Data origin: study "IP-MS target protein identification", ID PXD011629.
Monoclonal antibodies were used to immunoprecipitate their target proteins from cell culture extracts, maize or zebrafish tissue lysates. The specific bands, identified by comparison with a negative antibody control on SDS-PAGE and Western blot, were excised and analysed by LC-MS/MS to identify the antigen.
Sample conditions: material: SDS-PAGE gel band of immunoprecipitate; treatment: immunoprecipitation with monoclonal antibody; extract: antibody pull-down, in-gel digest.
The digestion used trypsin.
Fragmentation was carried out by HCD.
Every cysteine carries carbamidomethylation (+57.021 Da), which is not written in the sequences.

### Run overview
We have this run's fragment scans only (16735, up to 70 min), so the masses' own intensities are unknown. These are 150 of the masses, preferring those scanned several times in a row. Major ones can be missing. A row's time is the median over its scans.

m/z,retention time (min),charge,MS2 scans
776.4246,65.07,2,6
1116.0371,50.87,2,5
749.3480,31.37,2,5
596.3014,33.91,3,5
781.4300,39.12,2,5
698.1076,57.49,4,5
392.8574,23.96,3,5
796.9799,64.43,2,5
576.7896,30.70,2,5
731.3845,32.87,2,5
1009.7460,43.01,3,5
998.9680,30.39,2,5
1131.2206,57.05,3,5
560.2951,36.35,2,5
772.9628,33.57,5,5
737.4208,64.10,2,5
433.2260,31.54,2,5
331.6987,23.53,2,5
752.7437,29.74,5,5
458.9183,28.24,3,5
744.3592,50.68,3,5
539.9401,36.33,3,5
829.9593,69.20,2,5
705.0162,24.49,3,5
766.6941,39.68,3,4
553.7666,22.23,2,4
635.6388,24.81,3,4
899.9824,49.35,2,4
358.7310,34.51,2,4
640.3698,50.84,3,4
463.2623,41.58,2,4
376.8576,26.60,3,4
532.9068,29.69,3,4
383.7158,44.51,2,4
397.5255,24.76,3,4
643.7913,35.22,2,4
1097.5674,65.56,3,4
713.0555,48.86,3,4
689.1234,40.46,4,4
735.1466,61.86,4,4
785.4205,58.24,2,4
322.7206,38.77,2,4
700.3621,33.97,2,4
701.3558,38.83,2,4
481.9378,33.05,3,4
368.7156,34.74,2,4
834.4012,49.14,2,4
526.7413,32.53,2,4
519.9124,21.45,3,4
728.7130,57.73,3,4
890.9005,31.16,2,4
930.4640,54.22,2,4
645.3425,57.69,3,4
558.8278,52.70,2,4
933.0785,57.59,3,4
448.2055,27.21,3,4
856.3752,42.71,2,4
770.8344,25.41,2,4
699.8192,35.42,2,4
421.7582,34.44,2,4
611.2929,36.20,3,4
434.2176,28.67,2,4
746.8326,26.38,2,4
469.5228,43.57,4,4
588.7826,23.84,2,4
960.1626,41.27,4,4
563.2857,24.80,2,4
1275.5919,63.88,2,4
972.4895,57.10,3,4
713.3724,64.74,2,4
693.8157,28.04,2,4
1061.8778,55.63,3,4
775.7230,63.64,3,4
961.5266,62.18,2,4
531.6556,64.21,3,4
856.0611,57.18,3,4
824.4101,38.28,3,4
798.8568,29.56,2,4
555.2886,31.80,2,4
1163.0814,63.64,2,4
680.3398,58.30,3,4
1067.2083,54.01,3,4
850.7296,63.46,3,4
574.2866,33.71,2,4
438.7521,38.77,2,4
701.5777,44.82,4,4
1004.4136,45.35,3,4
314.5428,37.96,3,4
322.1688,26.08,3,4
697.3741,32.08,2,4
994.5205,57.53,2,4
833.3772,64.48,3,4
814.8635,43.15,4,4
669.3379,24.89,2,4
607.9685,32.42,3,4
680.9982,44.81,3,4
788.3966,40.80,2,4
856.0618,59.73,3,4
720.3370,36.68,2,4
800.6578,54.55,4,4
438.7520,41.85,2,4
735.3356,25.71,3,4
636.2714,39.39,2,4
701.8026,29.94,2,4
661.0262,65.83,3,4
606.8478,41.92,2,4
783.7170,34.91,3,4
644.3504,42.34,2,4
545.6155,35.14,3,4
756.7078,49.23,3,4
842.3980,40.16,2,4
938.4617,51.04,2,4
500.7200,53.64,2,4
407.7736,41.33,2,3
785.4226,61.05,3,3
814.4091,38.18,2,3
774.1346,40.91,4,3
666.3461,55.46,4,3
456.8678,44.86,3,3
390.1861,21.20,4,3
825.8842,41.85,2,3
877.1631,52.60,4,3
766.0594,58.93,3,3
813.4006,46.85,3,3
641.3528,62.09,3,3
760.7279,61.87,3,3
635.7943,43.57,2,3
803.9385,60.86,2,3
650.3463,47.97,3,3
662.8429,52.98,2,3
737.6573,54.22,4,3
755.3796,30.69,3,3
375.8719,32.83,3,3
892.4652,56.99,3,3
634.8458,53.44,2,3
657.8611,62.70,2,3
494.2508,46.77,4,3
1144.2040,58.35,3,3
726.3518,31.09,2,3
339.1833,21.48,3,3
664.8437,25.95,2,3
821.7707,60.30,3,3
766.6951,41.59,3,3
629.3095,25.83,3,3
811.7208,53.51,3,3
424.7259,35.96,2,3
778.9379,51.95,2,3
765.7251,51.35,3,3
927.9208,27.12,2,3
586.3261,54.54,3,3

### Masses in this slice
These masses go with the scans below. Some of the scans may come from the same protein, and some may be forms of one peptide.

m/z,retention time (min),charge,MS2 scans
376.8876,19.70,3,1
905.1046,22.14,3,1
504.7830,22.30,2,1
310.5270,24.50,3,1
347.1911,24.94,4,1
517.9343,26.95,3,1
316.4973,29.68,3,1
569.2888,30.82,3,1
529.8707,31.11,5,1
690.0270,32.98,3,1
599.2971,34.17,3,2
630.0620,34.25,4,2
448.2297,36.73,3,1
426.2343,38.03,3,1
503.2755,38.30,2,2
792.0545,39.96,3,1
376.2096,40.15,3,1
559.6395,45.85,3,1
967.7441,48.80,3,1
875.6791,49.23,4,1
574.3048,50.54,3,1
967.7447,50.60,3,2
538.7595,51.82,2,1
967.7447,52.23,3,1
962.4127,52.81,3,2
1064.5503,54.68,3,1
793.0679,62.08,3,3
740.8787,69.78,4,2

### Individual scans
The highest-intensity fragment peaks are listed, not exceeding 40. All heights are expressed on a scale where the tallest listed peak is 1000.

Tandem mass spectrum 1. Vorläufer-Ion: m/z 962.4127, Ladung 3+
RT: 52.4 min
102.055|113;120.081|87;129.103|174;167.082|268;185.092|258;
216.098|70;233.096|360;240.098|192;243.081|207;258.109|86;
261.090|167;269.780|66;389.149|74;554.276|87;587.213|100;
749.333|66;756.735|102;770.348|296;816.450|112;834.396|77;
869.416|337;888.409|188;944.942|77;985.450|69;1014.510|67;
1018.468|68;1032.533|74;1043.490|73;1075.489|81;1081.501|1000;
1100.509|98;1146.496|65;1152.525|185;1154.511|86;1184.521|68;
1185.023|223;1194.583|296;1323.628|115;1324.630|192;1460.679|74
ID: EMEQSMNM[Oxidation]LNSNHELPDVSEFMTR - 98%
Source protein: Endoplasmic reticulum membrane protein complex subunit 7 (EMC7, Q9NPA0, Homo sapiens)
Ions assigned: {"102.06": "a1", "120.08": "imm F", "216.10": "int QS", "233.10": "a2", "240.10": "int EQ-H2O", "243.08": "b2-H2O", "258.11": "int EQ", "261.09": "b2", "389.15": "int MEQ", "554.28": "y4", "587.21": "b5-H2O", "770.35": "y6", "869.42": "y7", "888.41": "y15^2+", "944.94": "y16^2+", "1018.47": "y17^2+", "1043.49": "y18-CH4SO^2+", "1075.49": "y18^2+", "1081.50": "y9", "1152.53": "y20-CH4SO^2+", "1184.52": "y20^2+", "1194.58": "y10", "1323.63": "y11", "1460.68": "y12"}

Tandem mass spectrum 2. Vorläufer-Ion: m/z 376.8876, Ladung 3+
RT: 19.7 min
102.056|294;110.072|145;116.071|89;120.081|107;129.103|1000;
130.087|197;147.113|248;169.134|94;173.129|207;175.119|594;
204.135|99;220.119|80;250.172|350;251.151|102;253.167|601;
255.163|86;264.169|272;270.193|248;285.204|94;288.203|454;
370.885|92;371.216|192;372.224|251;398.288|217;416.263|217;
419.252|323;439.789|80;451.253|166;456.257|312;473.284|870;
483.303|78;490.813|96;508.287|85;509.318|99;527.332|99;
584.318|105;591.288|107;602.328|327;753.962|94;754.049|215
ID: LRKEEGQIR - 99%
Source protein: mRNA export factor GLE1 (GLE1, Q53GS7, Homo sapiens)
Ions assigned: {"102.06": "imm E", "175.12": "y1", "253.17": "b2-NH3", "255.16": "b4-H2O^2+", "264.17": "b4^2+", "270.19": "b2", "285.20": "int RK", "288.20": "y2", "370.89": "precursor-H2O^3+", "371.22": "precursor-NH3^3+", "398.29": "b3", "416.26": "y3", "456.26": "y4-NH3", "473.28": "y4", "508.29": "y8^2+", "509.32": "b4-H2O", "527.33": "b4", "584.32": "y5-H2O", "602.33": "y5"}

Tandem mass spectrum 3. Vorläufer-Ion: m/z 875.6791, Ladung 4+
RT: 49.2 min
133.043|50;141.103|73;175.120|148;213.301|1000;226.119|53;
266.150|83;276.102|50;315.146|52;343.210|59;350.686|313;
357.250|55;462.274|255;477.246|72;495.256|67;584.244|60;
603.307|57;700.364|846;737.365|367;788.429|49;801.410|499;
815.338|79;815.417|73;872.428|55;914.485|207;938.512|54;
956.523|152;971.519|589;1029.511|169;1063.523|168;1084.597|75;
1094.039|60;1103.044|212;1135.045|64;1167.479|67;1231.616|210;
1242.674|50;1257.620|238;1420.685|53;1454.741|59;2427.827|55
ID: unknown

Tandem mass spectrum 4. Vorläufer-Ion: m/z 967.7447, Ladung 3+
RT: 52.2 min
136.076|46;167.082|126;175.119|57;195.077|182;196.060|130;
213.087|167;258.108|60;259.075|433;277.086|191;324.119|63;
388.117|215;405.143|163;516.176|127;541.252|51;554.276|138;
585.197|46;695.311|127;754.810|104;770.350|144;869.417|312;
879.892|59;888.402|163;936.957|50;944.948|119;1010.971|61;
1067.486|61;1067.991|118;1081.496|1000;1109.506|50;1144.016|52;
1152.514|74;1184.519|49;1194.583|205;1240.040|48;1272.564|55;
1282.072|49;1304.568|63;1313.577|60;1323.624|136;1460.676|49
Against scan 1, this peptide measures about 16.00 Da heavier. Recurring here: that scan's y7, y9, y10, y11, y12, y15^2+, y16^2+ and y20^2+. Shifted by that mass: that scan's b2 to 277.09.
ID: EM[Oxidation]EQSM[Oxidation]NMLNSNHELPDVSEFMTR - 90% / EM[Oxidation]EQSMNM[Oxidation]LNSNHELPDVSEFMTR - 5%
Source protein: Endoplasmic reticulum membrane protein complex subunit 7 (EMC7, Q9NPA0, Homo sapiens)
Ions assigned, assuming the first: {"175.12": "y1", "213.09": "b2-CH4SO", "258.11": "int EQ", "259.08": "b2-H2O", "277.09": "b2", "388.12": "b3-H2O", "405.14": "int M[Oxidation]EQ", "516.18": "b4-H2O", "541.25": "y9^2+", "554.28": "y4", "770.35": "y6", "869.42": "y7", "879.89": "y15-NH3^2+", "888.40": "y15^2+", "944.95": "y16^2+", "1067.49": "y18^2+", "1067.99": "y18^2+ M+1", "1081.50": "y9", "1152.51": "y20-CH4SO^2+", "1184.52": "y20^2+", "1194.58": "y10", "1240.04": "y21-NH3^2+", "1304.57": "y22-NH3^2+", "1323.62": "y11", "1460.68": "y12"}

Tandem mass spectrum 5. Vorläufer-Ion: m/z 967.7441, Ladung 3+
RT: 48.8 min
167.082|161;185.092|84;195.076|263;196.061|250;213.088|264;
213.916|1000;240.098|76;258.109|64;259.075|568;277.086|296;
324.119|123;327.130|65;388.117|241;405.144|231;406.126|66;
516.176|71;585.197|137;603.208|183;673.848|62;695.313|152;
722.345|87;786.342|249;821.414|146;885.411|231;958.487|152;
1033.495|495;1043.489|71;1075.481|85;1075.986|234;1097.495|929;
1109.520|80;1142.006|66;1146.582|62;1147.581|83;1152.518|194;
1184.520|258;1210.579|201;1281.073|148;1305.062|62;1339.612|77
Against scan 1, the neutral mass is about 15.99 Da heavier. The peaks in common include that scan's y18^2+ and y20^2+. Shifted by that mass: that scan's b2 to 277.09, y6 to 786.34, y7 to 885.41, y9 to 1097.50, y10 to 1210.58.
ID: EM[Oxidation]EQSMNMLNSNHELPDVSEFM[Oxidation]TR - 90%
Source protein: Endoplasmic reticulum membrane protein complex subunit 7 (EMC7, Q9NPA0, Homo sapiens)
Ions assigned: {"213.09": "b2-CH4SO", "240.10": "int EQ-H2O", "258.11": "int EQ", "259.08": "b2-H2O", "277.09": "b2", "388.12": "b3-H2O", "405.14": "int M[Oxidation]EQ", "406.13": "b3", "516.18": "b4-H2O", "603.21": "b5-H2O", "722.35": "y6-CH4SO", "786.34": "y6", "821.41": "y7-CH4SO", "885.41": "y7", "1033.50": "y9-CH4SO", "1043.49": "y18-CH4SO^2+", "1075.48": "y18^2+", "1097.50": "y9", "1146.58": "y10-CH4SO", "1147.58": "y10-CH4SO M+1", "1152.52": "y20-CH4SO^2+", "1184.52": "y20^2+", "1210.58": "y10", "1339.61": "y11"}

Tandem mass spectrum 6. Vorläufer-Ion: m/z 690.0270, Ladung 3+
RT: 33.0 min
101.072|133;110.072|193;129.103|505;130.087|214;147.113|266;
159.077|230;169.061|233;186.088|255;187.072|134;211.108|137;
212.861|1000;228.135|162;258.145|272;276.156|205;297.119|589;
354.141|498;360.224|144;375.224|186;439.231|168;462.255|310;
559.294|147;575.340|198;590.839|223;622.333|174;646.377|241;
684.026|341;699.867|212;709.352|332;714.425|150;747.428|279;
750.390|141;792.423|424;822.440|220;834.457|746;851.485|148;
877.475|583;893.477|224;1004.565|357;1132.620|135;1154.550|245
ID: EGQGLGKHEQGLSTALSVEK - 99%
Source protein: Splicing factor 45 (RBM17, Q96I25, Homo sapiens)
Ions assigned: {"101.07": "imm Q", "110.07": "imm H", "129.10": "y1-H2O", "130.09": "y1-NH3", "147.11": "y1", "159.08": "a2", "169.06": "b2-H2O", "186.09": "int GQ", "187.07": "b2", "228.14": "int GLG", "258.15": "y2-H2O", "276.16": "y2", "297.12": "b3-H2O", "354.14": "b4-H2O", "375.22": "y3", "462.26": "y4", "575.34": "y5", "622.33": "y12-H2O^2+", "646.38": "y6", "684.03": "precursor-H2O^3+", "699.87": "y13^2+", "747.43": "y7", "792.42": "y15^2+", "834.46": "y8", "877.48": "y17^2+", "1004.57": "y10", "1132.62": "y11"}

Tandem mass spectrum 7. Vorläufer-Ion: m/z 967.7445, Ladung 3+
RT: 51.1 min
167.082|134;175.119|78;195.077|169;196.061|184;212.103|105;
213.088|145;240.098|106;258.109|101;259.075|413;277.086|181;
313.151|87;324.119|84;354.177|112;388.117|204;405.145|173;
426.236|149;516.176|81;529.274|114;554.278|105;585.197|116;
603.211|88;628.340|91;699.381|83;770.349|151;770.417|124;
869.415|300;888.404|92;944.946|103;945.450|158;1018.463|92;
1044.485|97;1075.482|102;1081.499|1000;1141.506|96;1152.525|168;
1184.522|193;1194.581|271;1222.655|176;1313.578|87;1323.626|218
The same precursor as scan 4. A modification may sit on another residue here, which would move the fragments between the two sites. The peaks in common include scan 4's y6, y7, y9, y10, y11, y15^2+, y16^2+ and y20^2+.
ID: EM[Oxidation]EQSMNM[Oxidation]LNSNHELPDVSEFMTR - 98%
Source protein: Endoplasmic reticulum membrane protein complex subunit 7 (EMC7, Q9NPA0, Homo sapiens)
Ions assigned: {"175.12": "y1", "213.09": "b2-CH4SO", "240.10": "int EQ-H2O", "258.11": "int EQ", "259.08": "b2-H2O", "277.09": "b2", "388.12": "b3-H2O", "405.15": "int M[Oxidation]EQ", "516.18": "b4-H2O", "554.28": "y4", "603.21": "b5-H2O", "770.35": "y6", "869.42": "y7", "888.40": "y15^2+", "944.95": "y16^2+", "945.45": "y16^2+ M+1", "1018.46": "y17^2+", "1075.48": "y18^2+", "1081.50": "y9", "1152.53": "y20-CH4SO^2+", "1184.52": "y20^2+", "1194.58": "y10", "1323.63": "y11"}

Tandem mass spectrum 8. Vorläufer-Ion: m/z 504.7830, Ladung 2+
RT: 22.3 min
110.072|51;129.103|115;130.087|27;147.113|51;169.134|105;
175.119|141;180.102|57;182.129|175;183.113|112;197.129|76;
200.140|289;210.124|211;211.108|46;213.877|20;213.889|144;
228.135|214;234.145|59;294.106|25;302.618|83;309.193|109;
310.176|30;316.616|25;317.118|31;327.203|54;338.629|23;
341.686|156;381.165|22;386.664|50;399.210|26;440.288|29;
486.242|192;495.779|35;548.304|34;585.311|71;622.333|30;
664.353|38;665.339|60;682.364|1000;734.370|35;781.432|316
ID: QVVPVSSHR - 99%
Source protein: Nuclear pore membrane glycoprotein 210 (NUP210, Q8TEM1, Homo sapiens)
Ions assigned: {"110.07": "imm H", "169.13": "int VP-CO", "175.12": "y1", "197.13": "int VP", "200.14": "a2", "210.12": "b2-H2O", "211.11": "b2-NH3", "228.14": "b2", "309.19": "b3-H2O", "310.18": "b3-NH3", "327.20": "b3", "341.69": "y6^2+", "399.21": "y3", "486.24": "y4", "495.78": "precursor-H2O^2+", "585.31": "y5", "664.35": "y6-H2O", "665.34": "y6-NH3", "682.36": "y6", "781.43": "y7"}

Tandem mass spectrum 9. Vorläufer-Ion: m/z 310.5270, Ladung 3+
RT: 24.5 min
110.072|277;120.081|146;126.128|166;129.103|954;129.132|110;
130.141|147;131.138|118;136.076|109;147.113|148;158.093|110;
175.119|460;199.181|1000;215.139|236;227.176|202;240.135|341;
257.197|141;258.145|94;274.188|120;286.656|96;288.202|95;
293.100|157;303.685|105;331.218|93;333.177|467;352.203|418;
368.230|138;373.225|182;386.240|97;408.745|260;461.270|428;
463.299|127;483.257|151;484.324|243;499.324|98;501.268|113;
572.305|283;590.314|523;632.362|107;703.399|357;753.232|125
ID: ILLEKKDA - 90%
Ions assigned: {"199.18": "a2", "227.18": "b2", "240.14": "int EK-H2O", "257.20": "int KK", "258.15": "int EK", "286.66": "y5-H2O^2+", "333.18": "y3", "352.20": "y6^2+", "368.23": "int EKK-H2O", "386.24": "int EKK", "408.75": "y7^2+", "461.27": "y4", "499.32": "int LEKK", "501.27": "int EKKD", "572.31": "y5-H2O", "590.31": "y5", "703.40": "y6"}

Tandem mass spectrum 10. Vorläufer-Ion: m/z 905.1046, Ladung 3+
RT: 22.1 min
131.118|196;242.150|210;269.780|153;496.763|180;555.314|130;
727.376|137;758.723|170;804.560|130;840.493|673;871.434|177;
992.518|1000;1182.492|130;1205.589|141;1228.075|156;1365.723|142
ID: LQEAQM[Oxidation]QQGPEAHKEPPAPSQGPGGK - 60%
Source protein: mRNA export factor GLE1 (GLE1, Q53GS7, Homo sapiens), if the peptide is right
Ions assigned: {"242.15": "b2", "496.76": "y11^2+", "727.38": "y8", "992.52": "y11", "1228.08": "y24-NH3^2+"}

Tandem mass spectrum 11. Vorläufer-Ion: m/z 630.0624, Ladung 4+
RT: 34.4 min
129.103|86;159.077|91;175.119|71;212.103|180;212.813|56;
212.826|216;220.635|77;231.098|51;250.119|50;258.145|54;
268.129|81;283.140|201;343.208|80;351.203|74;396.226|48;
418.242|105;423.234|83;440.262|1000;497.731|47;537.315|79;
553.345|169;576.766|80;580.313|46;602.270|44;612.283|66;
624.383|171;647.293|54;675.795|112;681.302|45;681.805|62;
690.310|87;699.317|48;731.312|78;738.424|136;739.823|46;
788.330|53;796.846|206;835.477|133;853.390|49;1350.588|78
ID: ASPGHSPHYFAASSPTSPNALPPAR - 90%
Source protein: Nuclear pore membrane glycoprotein 210 (NUP210, Q8TEM1, Homo sapiens)
Ions assigned: {"159.08": "b2", "175.12": "y1", "212.10": "int PN", "220.64": "y4^2+", "283.14": "int PNA", "343.21": "y3", "396.23": "int PNAL", "418.24": "y8^2+", "423.23": "y4-NH3", "440.26": "y4", "553.35": "y5", "576.77": "b11^2+", "612.28": "b12^2+", "624.38": "y6", "690.31": "b14-H2O^2+", "699.32": "b14^2+", "738.42": "y7", "835.48": "y8"}

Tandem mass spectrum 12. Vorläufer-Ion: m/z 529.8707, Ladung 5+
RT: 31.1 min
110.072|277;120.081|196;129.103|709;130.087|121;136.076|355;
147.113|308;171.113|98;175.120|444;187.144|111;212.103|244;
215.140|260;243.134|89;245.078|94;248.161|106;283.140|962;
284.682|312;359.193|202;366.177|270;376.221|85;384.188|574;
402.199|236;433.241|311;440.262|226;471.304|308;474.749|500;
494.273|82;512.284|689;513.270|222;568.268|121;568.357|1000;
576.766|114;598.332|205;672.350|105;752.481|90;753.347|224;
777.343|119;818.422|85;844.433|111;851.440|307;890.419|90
Compared with scan 11, the neutral mass is about 128.10 Da heavier. Shared peaks include scan 11's b11^2+. Moved by the same mass, divided by the ion's charge: scan 11's y3 to 471.30 (y4 here), y4 to 568.36 (y5 here), y4^2+ to 284.68 (y5^2+ here), y6 to 752.48 (y7 here).
ID: ASPGHSPHYFAASSPTSPNALPPARK - 60%
Source protein: Nuclear pore membrane glycoprotein 210 (NUP210, Q8TEM1, Homo sapiens), if the peptide is right
Ions assigned: {"110.07": "imm H", "120.08": "imm F", "129.10": "y1-H2O", "130.09": "y1-NH3", "136.08": "imm Y", "147.11": "y1", "283.14": "int PNA", "284.68": "y5^2+", "471.30": "y4", "568.36": "y5", "576.77": "b11^2+", "752.48": "y7", "753.35": "b8-H2O"}

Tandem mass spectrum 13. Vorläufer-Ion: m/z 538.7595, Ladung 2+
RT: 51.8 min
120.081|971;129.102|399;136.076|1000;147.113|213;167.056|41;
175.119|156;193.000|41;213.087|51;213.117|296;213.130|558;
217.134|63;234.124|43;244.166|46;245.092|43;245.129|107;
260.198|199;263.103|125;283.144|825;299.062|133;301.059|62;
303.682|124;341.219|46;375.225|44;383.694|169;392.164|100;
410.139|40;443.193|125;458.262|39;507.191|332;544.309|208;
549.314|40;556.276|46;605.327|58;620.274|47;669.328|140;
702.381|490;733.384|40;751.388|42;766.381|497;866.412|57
ID: YFPFM[Oxidation]DLK - 99%
Source protein: Nuclear pore membrane glycoprotein 210 (NUP210, Q8TEM1, Homo sapiens)
Ions assigned: {"120.08": "imm F", "129.10": "y1-H2O", "136.08": "imm Y", "147.11": "y1", "217.13": "int FP-CO", "245.13": "int FP", "260.20": "y2", "283.14": "a2", "375.23": "y3", "383.69": "y6^2+", "392.16": "int PFM[Oxidation]", "410.14": "int FM[Oxidation]D", "458.26": "y4-CH4SO", "507.19": "int PFM[Oxidation]D", "605.33": "y5-CH4SO", "620.27": "int PFM[Oxidation]DL", "669.33": "y5", "702.38": "y6-CH4SO", "766.38": "y6", "866.41": "b7-CH4SO"}

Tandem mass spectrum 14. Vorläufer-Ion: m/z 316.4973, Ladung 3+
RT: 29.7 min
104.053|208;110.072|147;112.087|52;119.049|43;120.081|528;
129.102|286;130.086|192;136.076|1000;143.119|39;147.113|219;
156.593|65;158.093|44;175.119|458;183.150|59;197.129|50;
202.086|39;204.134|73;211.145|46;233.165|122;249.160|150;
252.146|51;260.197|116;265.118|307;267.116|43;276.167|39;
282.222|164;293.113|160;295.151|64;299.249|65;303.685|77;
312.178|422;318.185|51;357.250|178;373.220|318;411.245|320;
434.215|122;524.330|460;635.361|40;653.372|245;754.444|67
ID: MYELVHR - 99%
Source protein: mRNA export factor GLE1 (GLE1, Q53GS7, Homo sapiens)
Ions assigned: {"104.05": "imm M", "110.07": "imm H", "112.09": "imm R-NH3", "136.08": "imm Y", "156.59": "y2^2+", "158.09": "y1-NH3", "175.12": "y1", "265.12": "int YE-CO", "267.12": "a2", "293.11": "int YE", "295.15": "y2-NH3", "312.18": "y2", "318.19": "y5-H2O^2+", "411.25": "y3", "524.33": "y4", "635.36": "y5-H2O", "653.37": "y5"}

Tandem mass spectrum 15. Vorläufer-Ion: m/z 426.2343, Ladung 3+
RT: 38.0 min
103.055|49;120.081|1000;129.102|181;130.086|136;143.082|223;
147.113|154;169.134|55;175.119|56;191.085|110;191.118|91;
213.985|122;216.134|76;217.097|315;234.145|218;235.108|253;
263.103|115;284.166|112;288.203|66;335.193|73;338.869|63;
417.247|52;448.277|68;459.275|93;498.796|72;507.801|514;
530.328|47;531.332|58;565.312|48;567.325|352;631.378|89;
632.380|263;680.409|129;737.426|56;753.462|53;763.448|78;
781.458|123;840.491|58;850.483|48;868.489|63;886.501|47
ID: FDPVRVDITSK - 99%
Source protein: Endoplasmic reticulum membrane protein complex subunit 7 (EMC7, Q9NPA0, Homo sapiens)
Ions assigned: {"120.08": "imm F", "129.10": "y1-H2O", "130.09": "y1-NH3", "147.11": "y1", "216.13": "y2-H2O", "234.15": "y2", "235.11": "a2", "263.10": "b2", "335.19": "y3", "338.87": "y9^3+", "448.28": "y4", "459.28": "y8^2+", "498.80": "y9-H2O^2+", "507.80": "y9^2+", "565.31": "y10^2+", "567.33": "int PVRVD", "680.41": "int PVRVDI"}

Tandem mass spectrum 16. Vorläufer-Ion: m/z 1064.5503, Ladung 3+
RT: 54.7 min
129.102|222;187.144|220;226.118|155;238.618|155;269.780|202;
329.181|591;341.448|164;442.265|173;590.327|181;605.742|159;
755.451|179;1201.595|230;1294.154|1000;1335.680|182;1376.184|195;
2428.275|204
ID: TINLYPLTNYTFGTKEPLYEKDSSVAAR - 60%
Source protein: Cleavage and polyadenylation specificity factor subunit 5 (NUDT21, O43809, Homo sapiens), if the peptide is right
Ions assigned: {"187.14": "a2", "329.18": "b3", "442.27": "b4", "590.33": "y6", "1294.15": "y23^2+", "1335.68": "y12"}

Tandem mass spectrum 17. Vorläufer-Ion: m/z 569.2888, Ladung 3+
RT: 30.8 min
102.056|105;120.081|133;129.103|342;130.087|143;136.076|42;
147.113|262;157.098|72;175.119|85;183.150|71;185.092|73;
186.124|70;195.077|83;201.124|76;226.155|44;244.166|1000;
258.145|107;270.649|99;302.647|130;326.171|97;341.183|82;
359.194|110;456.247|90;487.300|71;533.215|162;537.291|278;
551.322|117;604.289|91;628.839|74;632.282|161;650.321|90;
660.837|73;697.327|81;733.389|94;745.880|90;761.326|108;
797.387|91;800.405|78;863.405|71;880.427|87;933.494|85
ID: no confident match

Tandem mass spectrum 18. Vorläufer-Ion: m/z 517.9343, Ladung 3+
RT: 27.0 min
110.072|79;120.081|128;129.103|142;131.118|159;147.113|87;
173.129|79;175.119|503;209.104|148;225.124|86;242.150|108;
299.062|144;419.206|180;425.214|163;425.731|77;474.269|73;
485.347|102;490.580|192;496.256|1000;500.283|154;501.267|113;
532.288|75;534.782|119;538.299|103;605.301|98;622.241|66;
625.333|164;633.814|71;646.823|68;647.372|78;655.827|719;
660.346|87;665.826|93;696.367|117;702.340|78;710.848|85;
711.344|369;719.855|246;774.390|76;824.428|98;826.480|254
ID: LQTNRDGAASLSYR - 99%
Source protein: Nuclear pore membrane glycoprotein 210 (NUP210, Q8TEM1, Homo sapiens)
Ions assigned: {"175.12": "y1", "225.12": "b2-NH3", "242.15": "b2", "425.21": "y3", "538.30": "y4", "605.30": "y11^2+", "625.33": "y5", "646.82": "y12-H2O^2+", "655.83": "y12^2+", "696.37": "y6", "710.85": "y13-H2O^2+", "711.34": "b6-NH3", "719.86": "y13^2+", "824.43": "y8"}

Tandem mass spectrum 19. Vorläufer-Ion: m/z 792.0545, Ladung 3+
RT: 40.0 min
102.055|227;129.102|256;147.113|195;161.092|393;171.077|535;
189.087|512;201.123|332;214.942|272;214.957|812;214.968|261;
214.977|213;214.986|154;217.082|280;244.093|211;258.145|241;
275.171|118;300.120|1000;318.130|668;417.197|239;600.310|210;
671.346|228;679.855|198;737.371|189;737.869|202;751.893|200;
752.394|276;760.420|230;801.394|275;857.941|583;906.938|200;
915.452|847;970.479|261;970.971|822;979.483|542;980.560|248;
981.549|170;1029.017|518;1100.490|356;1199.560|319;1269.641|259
ID: TSEVQDLQDEVQRENTNLQK - 99%
Source protein: Epidermal growth factor receptor substrate 15 (EPS15, P42566, Homo sapiens)
Ions assigned: {"102.06": "imm E", "129.10": "y1-H2O", "147.11": "y1", "161.09": "a2", "171.08": "b2-H2O", "189.09": "b2", "217.08": "int SE", "244.09": "int QD", "258.15": "y2-NH3", "275.17": "y2", "300.12": "b3-H2O", "318.13": "b3", "417.20": "b4", "671.35": "y11-NH3^2+", "679.86": "y11^2+", "737.37": "y12^2+", "737.87": "y12^2+ M+1", "801.39": "y13^2+", "857.94": "y14^2+", "906.94": "y15-NH3^2+", "915.45": "y15^2+", "970.48": "y16-H2O^2+", "970.97": "y16-NH3^2+", "979.48": "y16^2+", "1029.02": "y17^2+"}

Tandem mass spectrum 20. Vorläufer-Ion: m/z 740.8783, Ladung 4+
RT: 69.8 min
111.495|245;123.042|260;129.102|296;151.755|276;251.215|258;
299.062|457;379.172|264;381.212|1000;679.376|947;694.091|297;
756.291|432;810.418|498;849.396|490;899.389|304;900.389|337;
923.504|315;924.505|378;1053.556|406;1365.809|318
ID: LM[Oxidation]DHVGTEPSIKEDQVIQLMNAIFSK at M+1 - 35%
Source protein: Dolichyl-diphosphooligosaccharide--protein glycosyltransferase subunit 2 (RPN2, P04844, Homo sapiens), if the peptide is right
Ions assigned: {"129.10": "y1-H2O", "381.21": "y3", "679.38": "y6", "810.42": "y7", "899.39": "b8", "900.39": "b8 M+1", "923.50": "y8", "924.51": "y8 M+1"}

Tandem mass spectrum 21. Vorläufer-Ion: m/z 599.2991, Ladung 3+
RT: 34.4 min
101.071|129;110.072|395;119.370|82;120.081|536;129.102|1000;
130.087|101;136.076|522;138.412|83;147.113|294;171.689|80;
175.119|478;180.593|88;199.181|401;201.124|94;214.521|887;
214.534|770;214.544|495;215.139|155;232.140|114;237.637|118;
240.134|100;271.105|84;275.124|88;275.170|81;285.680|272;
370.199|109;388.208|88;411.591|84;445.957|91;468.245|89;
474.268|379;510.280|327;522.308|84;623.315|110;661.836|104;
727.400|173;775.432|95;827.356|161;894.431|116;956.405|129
ID: not identified

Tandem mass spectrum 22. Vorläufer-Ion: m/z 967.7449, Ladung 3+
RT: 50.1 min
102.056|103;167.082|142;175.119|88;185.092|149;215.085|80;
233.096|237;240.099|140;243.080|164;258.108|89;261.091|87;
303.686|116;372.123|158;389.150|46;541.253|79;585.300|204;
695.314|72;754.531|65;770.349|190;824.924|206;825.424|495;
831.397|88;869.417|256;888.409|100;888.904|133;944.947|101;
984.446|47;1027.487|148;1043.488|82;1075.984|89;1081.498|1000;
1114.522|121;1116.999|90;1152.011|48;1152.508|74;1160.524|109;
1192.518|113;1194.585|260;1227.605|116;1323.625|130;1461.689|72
Same precursor as scan 4, but 2 min earlier. A modification may sit on another residue here, which would move the fragments between the two sites. Recurring here: that scan's y6, y7, y9, y9^2+, y10, y11, y15^2+ and y16^2+.
ID: EMEQSM[Oxidation]NM[Oxidation]LNSNHELPDVSEFMTR - 99%
Source protein: Endoplasmic reticulum membrane protein complex subunit 7 (EMC7, Q9NPA0, Homo sapiens)
Ions assigned: {"102.06": "a1", "175.12": "y1", "233.10": "a2", "240.10": "int EQ-H2O", "243.08": "b2-H2O", "258.11": "int EQ", "261.09": "b2", "372.12": "b3-H2O", "389.15": "int MEQ", "541.25": "y9^2+", "770.35": "y6", "869.42": "y7", "888.41": "y15^2+", "888.90": "y15^2+ M+1", "944.95": "y16^2+", "984.45": "y8", "1081.50": "y9", "1160.52": "y20-CH4SO^2+", "1192.52": "y20^2+", "1194.59": "y10", "1323.63": "y11"}
Likely interfering peptide: GIDPPQVLSPDMVPPSER [z=2] - y5 585.30, y9 1027.49, y10 1114.52, y11 1227.61

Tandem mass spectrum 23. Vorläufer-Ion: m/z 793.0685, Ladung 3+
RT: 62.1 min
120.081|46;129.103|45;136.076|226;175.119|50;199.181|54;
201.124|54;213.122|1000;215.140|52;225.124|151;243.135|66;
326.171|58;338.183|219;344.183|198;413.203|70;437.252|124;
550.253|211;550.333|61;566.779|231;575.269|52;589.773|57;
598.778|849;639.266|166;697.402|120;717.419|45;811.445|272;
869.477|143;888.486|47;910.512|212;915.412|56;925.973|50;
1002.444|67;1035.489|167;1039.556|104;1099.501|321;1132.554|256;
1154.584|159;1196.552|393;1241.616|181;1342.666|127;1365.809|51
ID: ILTFLESTYIPPSYISEM[Oxidation]EK - 90%
Source protein: Nuclear pore membrane glycoprotein 210 (NUP210, Q8TEM1, Homo sapiens)
Ions assigned: {"120.08": "imm F", "129.10": "y1-H2O", "136.08": "imm Y", "199.18": "a2", "201.12": "int IS", "215.14": "int LT", "225.12": "int LE-H2O", "243.14": "int LE", "550.25": "y9^2+", "566.78": "y10-CH4SO^2+", "575.27": "y5-CH4SO", "589.77": "y10-H2O^2+", "598.78": "y10^2+", "639.27": "y5", "717.42": "b6", "915.41": "y7", "1002.44": "y8", "1099.50": "y9", "1132.55": "y19^2+", "1196.55": "y10"}

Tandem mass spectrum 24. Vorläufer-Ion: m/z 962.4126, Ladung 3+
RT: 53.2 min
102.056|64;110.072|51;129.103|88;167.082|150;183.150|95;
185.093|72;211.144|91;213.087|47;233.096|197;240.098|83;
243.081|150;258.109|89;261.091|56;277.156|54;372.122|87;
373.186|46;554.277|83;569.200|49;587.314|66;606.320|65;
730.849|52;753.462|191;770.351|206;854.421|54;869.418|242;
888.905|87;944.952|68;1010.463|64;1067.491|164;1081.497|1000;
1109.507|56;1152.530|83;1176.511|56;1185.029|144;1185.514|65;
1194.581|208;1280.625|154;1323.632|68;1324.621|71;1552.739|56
The same precursor as scan 1. A modification may sit on another residue here, which would move the fragments between the two sites. The peaks in common include that scan's b2, y4, y6, y7, y9, y10, y11 and y16^2+.
ID: EMEQSM[Oxidation]NMLNSNHELPDVSEFMTR - 90%
Source protein: Endoplasmic reticulum membrane protein complex subunit 7 (EMC7, Q9NPA0, Homo sapiens)
Ions assigned: {"102.06": "a1", "110.07": "imm H", "183.15": "int LP-CO", "185.09": "int PD-CO", "211.14": "int LP", "213.09": "int PD", "233.10": "a2", "240.10": "int EQ-H2O", "243.08": "b2-H2O", "258.11": "int EQ", "261.09": "b2", "372.12": "b3-H2O", "554.28": "y4", "730.85": "y12^2+", "770.35": "y6", "869.42": "y7", "944.95": "y16^2+", "1010.46": "y17^2+", "1067.49": "y18^2+", "1081.50": "y9", "1194.58": "y10", "1323.63": "y11"}

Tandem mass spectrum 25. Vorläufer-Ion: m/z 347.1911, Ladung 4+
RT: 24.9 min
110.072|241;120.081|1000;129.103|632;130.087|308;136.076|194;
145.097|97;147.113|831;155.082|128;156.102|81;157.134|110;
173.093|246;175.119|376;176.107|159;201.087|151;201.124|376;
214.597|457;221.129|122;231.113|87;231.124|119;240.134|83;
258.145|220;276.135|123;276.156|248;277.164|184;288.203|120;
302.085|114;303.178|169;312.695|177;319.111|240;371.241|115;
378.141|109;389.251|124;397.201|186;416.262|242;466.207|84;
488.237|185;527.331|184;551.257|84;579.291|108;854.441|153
ID: VFTAITKHPDEK - 90%
Source protein: Ceramide synthase 6 (CERS6, Q6ZMG9, Homo sapiens)
Ions assigned: {"110.07": "imm H", "120.08": "imm F", "129.10": "y1-H2O", "130.09": "y1-NH3", "147.11": "y1", "258.15": "y2-H2O", "276.16": "y2", "488.24": "y4", "854.44": "y7"}

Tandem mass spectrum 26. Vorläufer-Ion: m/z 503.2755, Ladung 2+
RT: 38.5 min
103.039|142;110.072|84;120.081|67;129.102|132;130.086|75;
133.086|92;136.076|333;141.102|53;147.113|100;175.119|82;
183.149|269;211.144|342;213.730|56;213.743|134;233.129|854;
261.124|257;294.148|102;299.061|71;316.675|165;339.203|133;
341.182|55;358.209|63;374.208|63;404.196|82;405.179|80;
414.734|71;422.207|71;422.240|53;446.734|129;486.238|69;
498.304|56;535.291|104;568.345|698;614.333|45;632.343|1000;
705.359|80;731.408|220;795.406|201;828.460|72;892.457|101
ID: LPYPLQM[Oxidation]K - 99%
Source protein: Endoplasmic reticulum membrane protein complex subunit 7 (EMC7, Q9NPA0, Homo sapiens)
Ions assigned: {"129.10": "y1-H2O", "130.09": "y1-NH3", "136.08": "imm Y", "147.11": "y1", "183.15": "a2", "211.14": "b2", "233.13": "int PY-CO", "261.12": "int PY", "294.15": "y2", "316.68": "y5^2+", "339.20": "int PLQ", "358.21": "y3-CH4SO", "374.21": "b3", "404.20": "y3-H2O", "405.18": "y3-NH3", "414.73": "y7-CH4SO^2+", "422.21": "y3", "446.73": "y7^2+", "486.24": "int PLQM[Oxidation]", "535.29": "y4", "568.35": "y5-CH4SO", "632.34": "y5", "731.41": "y6-CH4SO", "795.41": "y6", "828.46": "y7-CH4SO", "892.46": "y7"}

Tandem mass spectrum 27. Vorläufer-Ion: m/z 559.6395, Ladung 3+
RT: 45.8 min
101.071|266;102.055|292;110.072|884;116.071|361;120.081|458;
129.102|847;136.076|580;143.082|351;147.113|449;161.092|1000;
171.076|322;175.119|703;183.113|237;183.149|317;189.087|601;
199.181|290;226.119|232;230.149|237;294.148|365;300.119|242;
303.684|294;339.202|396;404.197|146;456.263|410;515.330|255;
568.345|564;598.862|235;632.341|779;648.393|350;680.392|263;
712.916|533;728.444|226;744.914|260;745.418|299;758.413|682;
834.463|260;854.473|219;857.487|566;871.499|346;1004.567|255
Relative to scan 26, this peptide measures about 671.36 Da heavier. Shared peaks include that scan's y1, y2 and y5.
ID: TSEVVRLPYPLQM[Oxidation]K - 90%
Source protein: Endoplasmic reticulum membrane protein complex subunit 7 (EMC7, Q9NPA0, Homo sapiens)
Ions assigned: {"101.07": "imm Q", "102.06": "imm E", "129.10": "y1-H2O", "136.08": "imm Y", "147.11": "y1", "161.09": "a2", "171.08": "b2-H2O", "189.09": "b2", "230.15": "y2-CH4SO", "294.15": "y2", "300.12": "b3-H2O", "339.20": "int PLQ", "404.20": "y3-H2O", "568.35": "y5-CH4SO", "632.34": "y5", "648.39": "y11-CH4SO^2+", "680.39": "y11^2+", "712.92": "y12-CH4SO^2+", "744.91": "y12^2+", "745.42": "y12^2+ M+1"}

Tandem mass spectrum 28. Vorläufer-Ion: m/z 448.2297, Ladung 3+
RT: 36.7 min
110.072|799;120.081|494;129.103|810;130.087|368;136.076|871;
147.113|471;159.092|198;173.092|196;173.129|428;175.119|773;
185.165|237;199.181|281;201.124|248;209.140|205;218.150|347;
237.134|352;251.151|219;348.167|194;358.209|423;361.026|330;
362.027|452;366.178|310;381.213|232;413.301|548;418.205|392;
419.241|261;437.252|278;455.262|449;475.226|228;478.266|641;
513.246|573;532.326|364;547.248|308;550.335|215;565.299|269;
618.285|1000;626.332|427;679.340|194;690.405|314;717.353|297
ID: HVEFLVAENER - 99%
Source protein: Nuclear receptor-binding factor 2 (NRBF2, Q96F24, Homo sapiens)
Ions assigned: {"110.07": "imm H", "120.08": "imm F", "175.12": "y1", "209.14": "a2", "237.13": "b2", "348.17": "b3-H2O", "366.18": "b3", "418.21": "y3", "513.25": "b4", "547.25": "y4", "618.29": "y5", "626.33": "b5", "717.35": "y6"}

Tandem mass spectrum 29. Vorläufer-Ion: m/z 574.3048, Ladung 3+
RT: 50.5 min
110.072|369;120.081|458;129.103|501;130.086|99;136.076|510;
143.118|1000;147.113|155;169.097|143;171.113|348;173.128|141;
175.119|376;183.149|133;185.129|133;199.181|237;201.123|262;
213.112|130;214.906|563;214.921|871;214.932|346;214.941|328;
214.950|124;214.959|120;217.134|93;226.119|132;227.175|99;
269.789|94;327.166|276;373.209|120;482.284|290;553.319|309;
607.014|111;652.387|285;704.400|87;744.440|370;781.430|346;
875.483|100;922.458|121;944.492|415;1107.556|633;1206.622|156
ID: AVGSVTVYYEVAGHLR - 99%
Source protein: Nuclear pore membrane glycoprotein 210 (NUP210, Q8TEM1, Homo sapiens)
Ions assigned: {"110.07": "imm H", "136.08": "imm Y", "143.12": "a2", "171.11": "b2", "173.13": "int VT-CO", "175.12": "y1", "201.12": "int VT", "482.28": "y4", "553.32": "y5", "652.39": "y6", "781.43": "y7", "922.46": "b9-H2O", "944.49": "y8", "1107.56": "y9", "1206.62": "y10"}

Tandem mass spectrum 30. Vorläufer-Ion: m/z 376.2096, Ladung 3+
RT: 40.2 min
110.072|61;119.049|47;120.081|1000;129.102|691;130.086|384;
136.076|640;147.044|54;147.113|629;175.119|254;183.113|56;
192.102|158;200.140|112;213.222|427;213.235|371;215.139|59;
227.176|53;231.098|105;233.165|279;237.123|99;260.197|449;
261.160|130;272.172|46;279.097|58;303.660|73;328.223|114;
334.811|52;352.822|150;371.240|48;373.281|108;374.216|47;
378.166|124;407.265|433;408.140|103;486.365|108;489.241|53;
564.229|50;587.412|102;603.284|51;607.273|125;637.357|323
ID: AKYDEIFLK - 90%
Source protein: Epidermal growth factor receptor substrate 15 (EPS15, P42566, Homo sapiens)
Ions assigned: {"120.08": "imm F", "129.10": "y1-H2O", "130.09": "y1-NH3", "136.08": "imm Y", "147.11": "y1", "183.11": "b2-NH3", "200.14": "b2", "233.17": "int IF-CO", "260.20": "y2", "261.16": "int IF", "279.10": "int YD", "407.27": "y3", "408.14": "int YDE", "607.27": "b5"}

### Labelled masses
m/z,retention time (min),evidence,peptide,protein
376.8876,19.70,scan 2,LRKEEGQIR,GLE1
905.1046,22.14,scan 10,LQEAQM[Oxidation]QQGPEAHKEPPAPSQGPGGK (uncertain),"GLE1, if the peptide is right"
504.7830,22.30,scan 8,QVVPVSSHR,NUP210
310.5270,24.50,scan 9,ILLEKKDA,-
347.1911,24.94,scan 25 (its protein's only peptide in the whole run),VFTAITKHPDEK,CERS6 (rests on one peptide)
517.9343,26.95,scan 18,LQTNRDGAASLSYR,NUP210
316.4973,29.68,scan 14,MYELVHR,GLE1
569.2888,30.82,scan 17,unassigned,-
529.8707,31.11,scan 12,ASPGHSPHYFAASSPTSPNALPPARK (uncertain),"NUP210, if the peptide is right"
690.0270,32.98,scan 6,EGQGLGKHEQGLSTALSVEK,RBM17
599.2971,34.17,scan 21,unassigned,-
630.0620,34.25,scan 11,ASPGHSPHYFAASSPTSPNALPPAR,NUP210
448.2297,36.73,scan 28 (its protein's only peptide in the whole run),HVEFLVAENER,NRBF2 (rests on one peptide)
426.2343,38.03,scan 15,FDPVRVDITSK,EMC7
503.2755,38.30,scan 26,LPYPLQM[Oxidation]K,EMC7
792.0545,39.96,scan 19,TSEVQDLQDEVQRENTNLQK,EPS15
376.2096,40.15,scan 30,AKYDEIFLK,EPS15
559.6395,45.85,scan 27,TSEVVRLPYPLQM[Oxidation]K,EMC7
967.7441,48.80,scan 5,EM[Oxidation]EQSMNMLNSNHELPDVSEFM[Oxidation]TR,EMC7
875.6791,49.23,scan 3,unassigned,-
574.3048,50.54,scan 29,AVGSVTVYYEVAGHLR,NUP210
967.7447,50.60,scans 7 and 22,EMEQSM[Oxidation]NM[Oxidation]LNSNHELPDVSEFMTR,EMC7
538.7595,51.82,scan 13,YFPFM[Oxidation]DLK,NUP210
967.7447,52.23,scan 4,EM[Oxidation]EQSM[Oxidation]NMLNSNHELPDVSEFMTR (site uncertain),EMC7
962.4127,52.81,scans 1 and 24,EMEQSMNM[Oxidation]LNSNHELPDVSEFMTR,EMC7
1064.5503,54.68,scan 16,TINLYPLTNYTFGTKEPLYEKDSSVAAR (uncertain),"NUDT21, if the peptide is right"
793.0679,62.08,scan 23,ILTFLESTYIPPSYISEM[Oxidation]EK,NUP210
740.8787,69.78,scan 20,LM[Oxidation]DHVGTEPSIKEDQVIQLMNAIFSK at M+1 (only a guess),"RPN2, if the peptide is right"

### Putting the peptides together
- Scans 1, 4, 5, 7, 15, 22, 24, 26 and 27: 4 peptides of Endoplasmic reticulum membrane protein complex subunit 7 (EMC7, Q9NPA0, Homo sapiens). These scans cover residues 105-115, 128-141 and 193-216 of its 242 residues.
- Scans 2 and 14: 2 peptides of mRNA export factor GLE1 (GLE1, Q53GS7, Homo sapiens). These scans cover residues 134-140 and 236-244 of its 698 residues. Scan 10 may belong here too.
- Scans 8, 11, 13, 18, 23 and 29: 6 peptides of Nuclear pore membrane glycoprotein 210 (NUP210, Q8TEM1, Homo sapiens). These scans cover residues 179-198, 775-783, 1013-1020, 1308-1321, 1529-1544 and 1847-1871 of its 1887 residues. Scan 12 may belong here too.
- Scans 19 and 30: 2 peptides of Epidermal growth factor receptor substrate 15 (EPS15, P42566, Homo sapiens). These scans cover residues 226-234 and 367-386 of its 896 residues.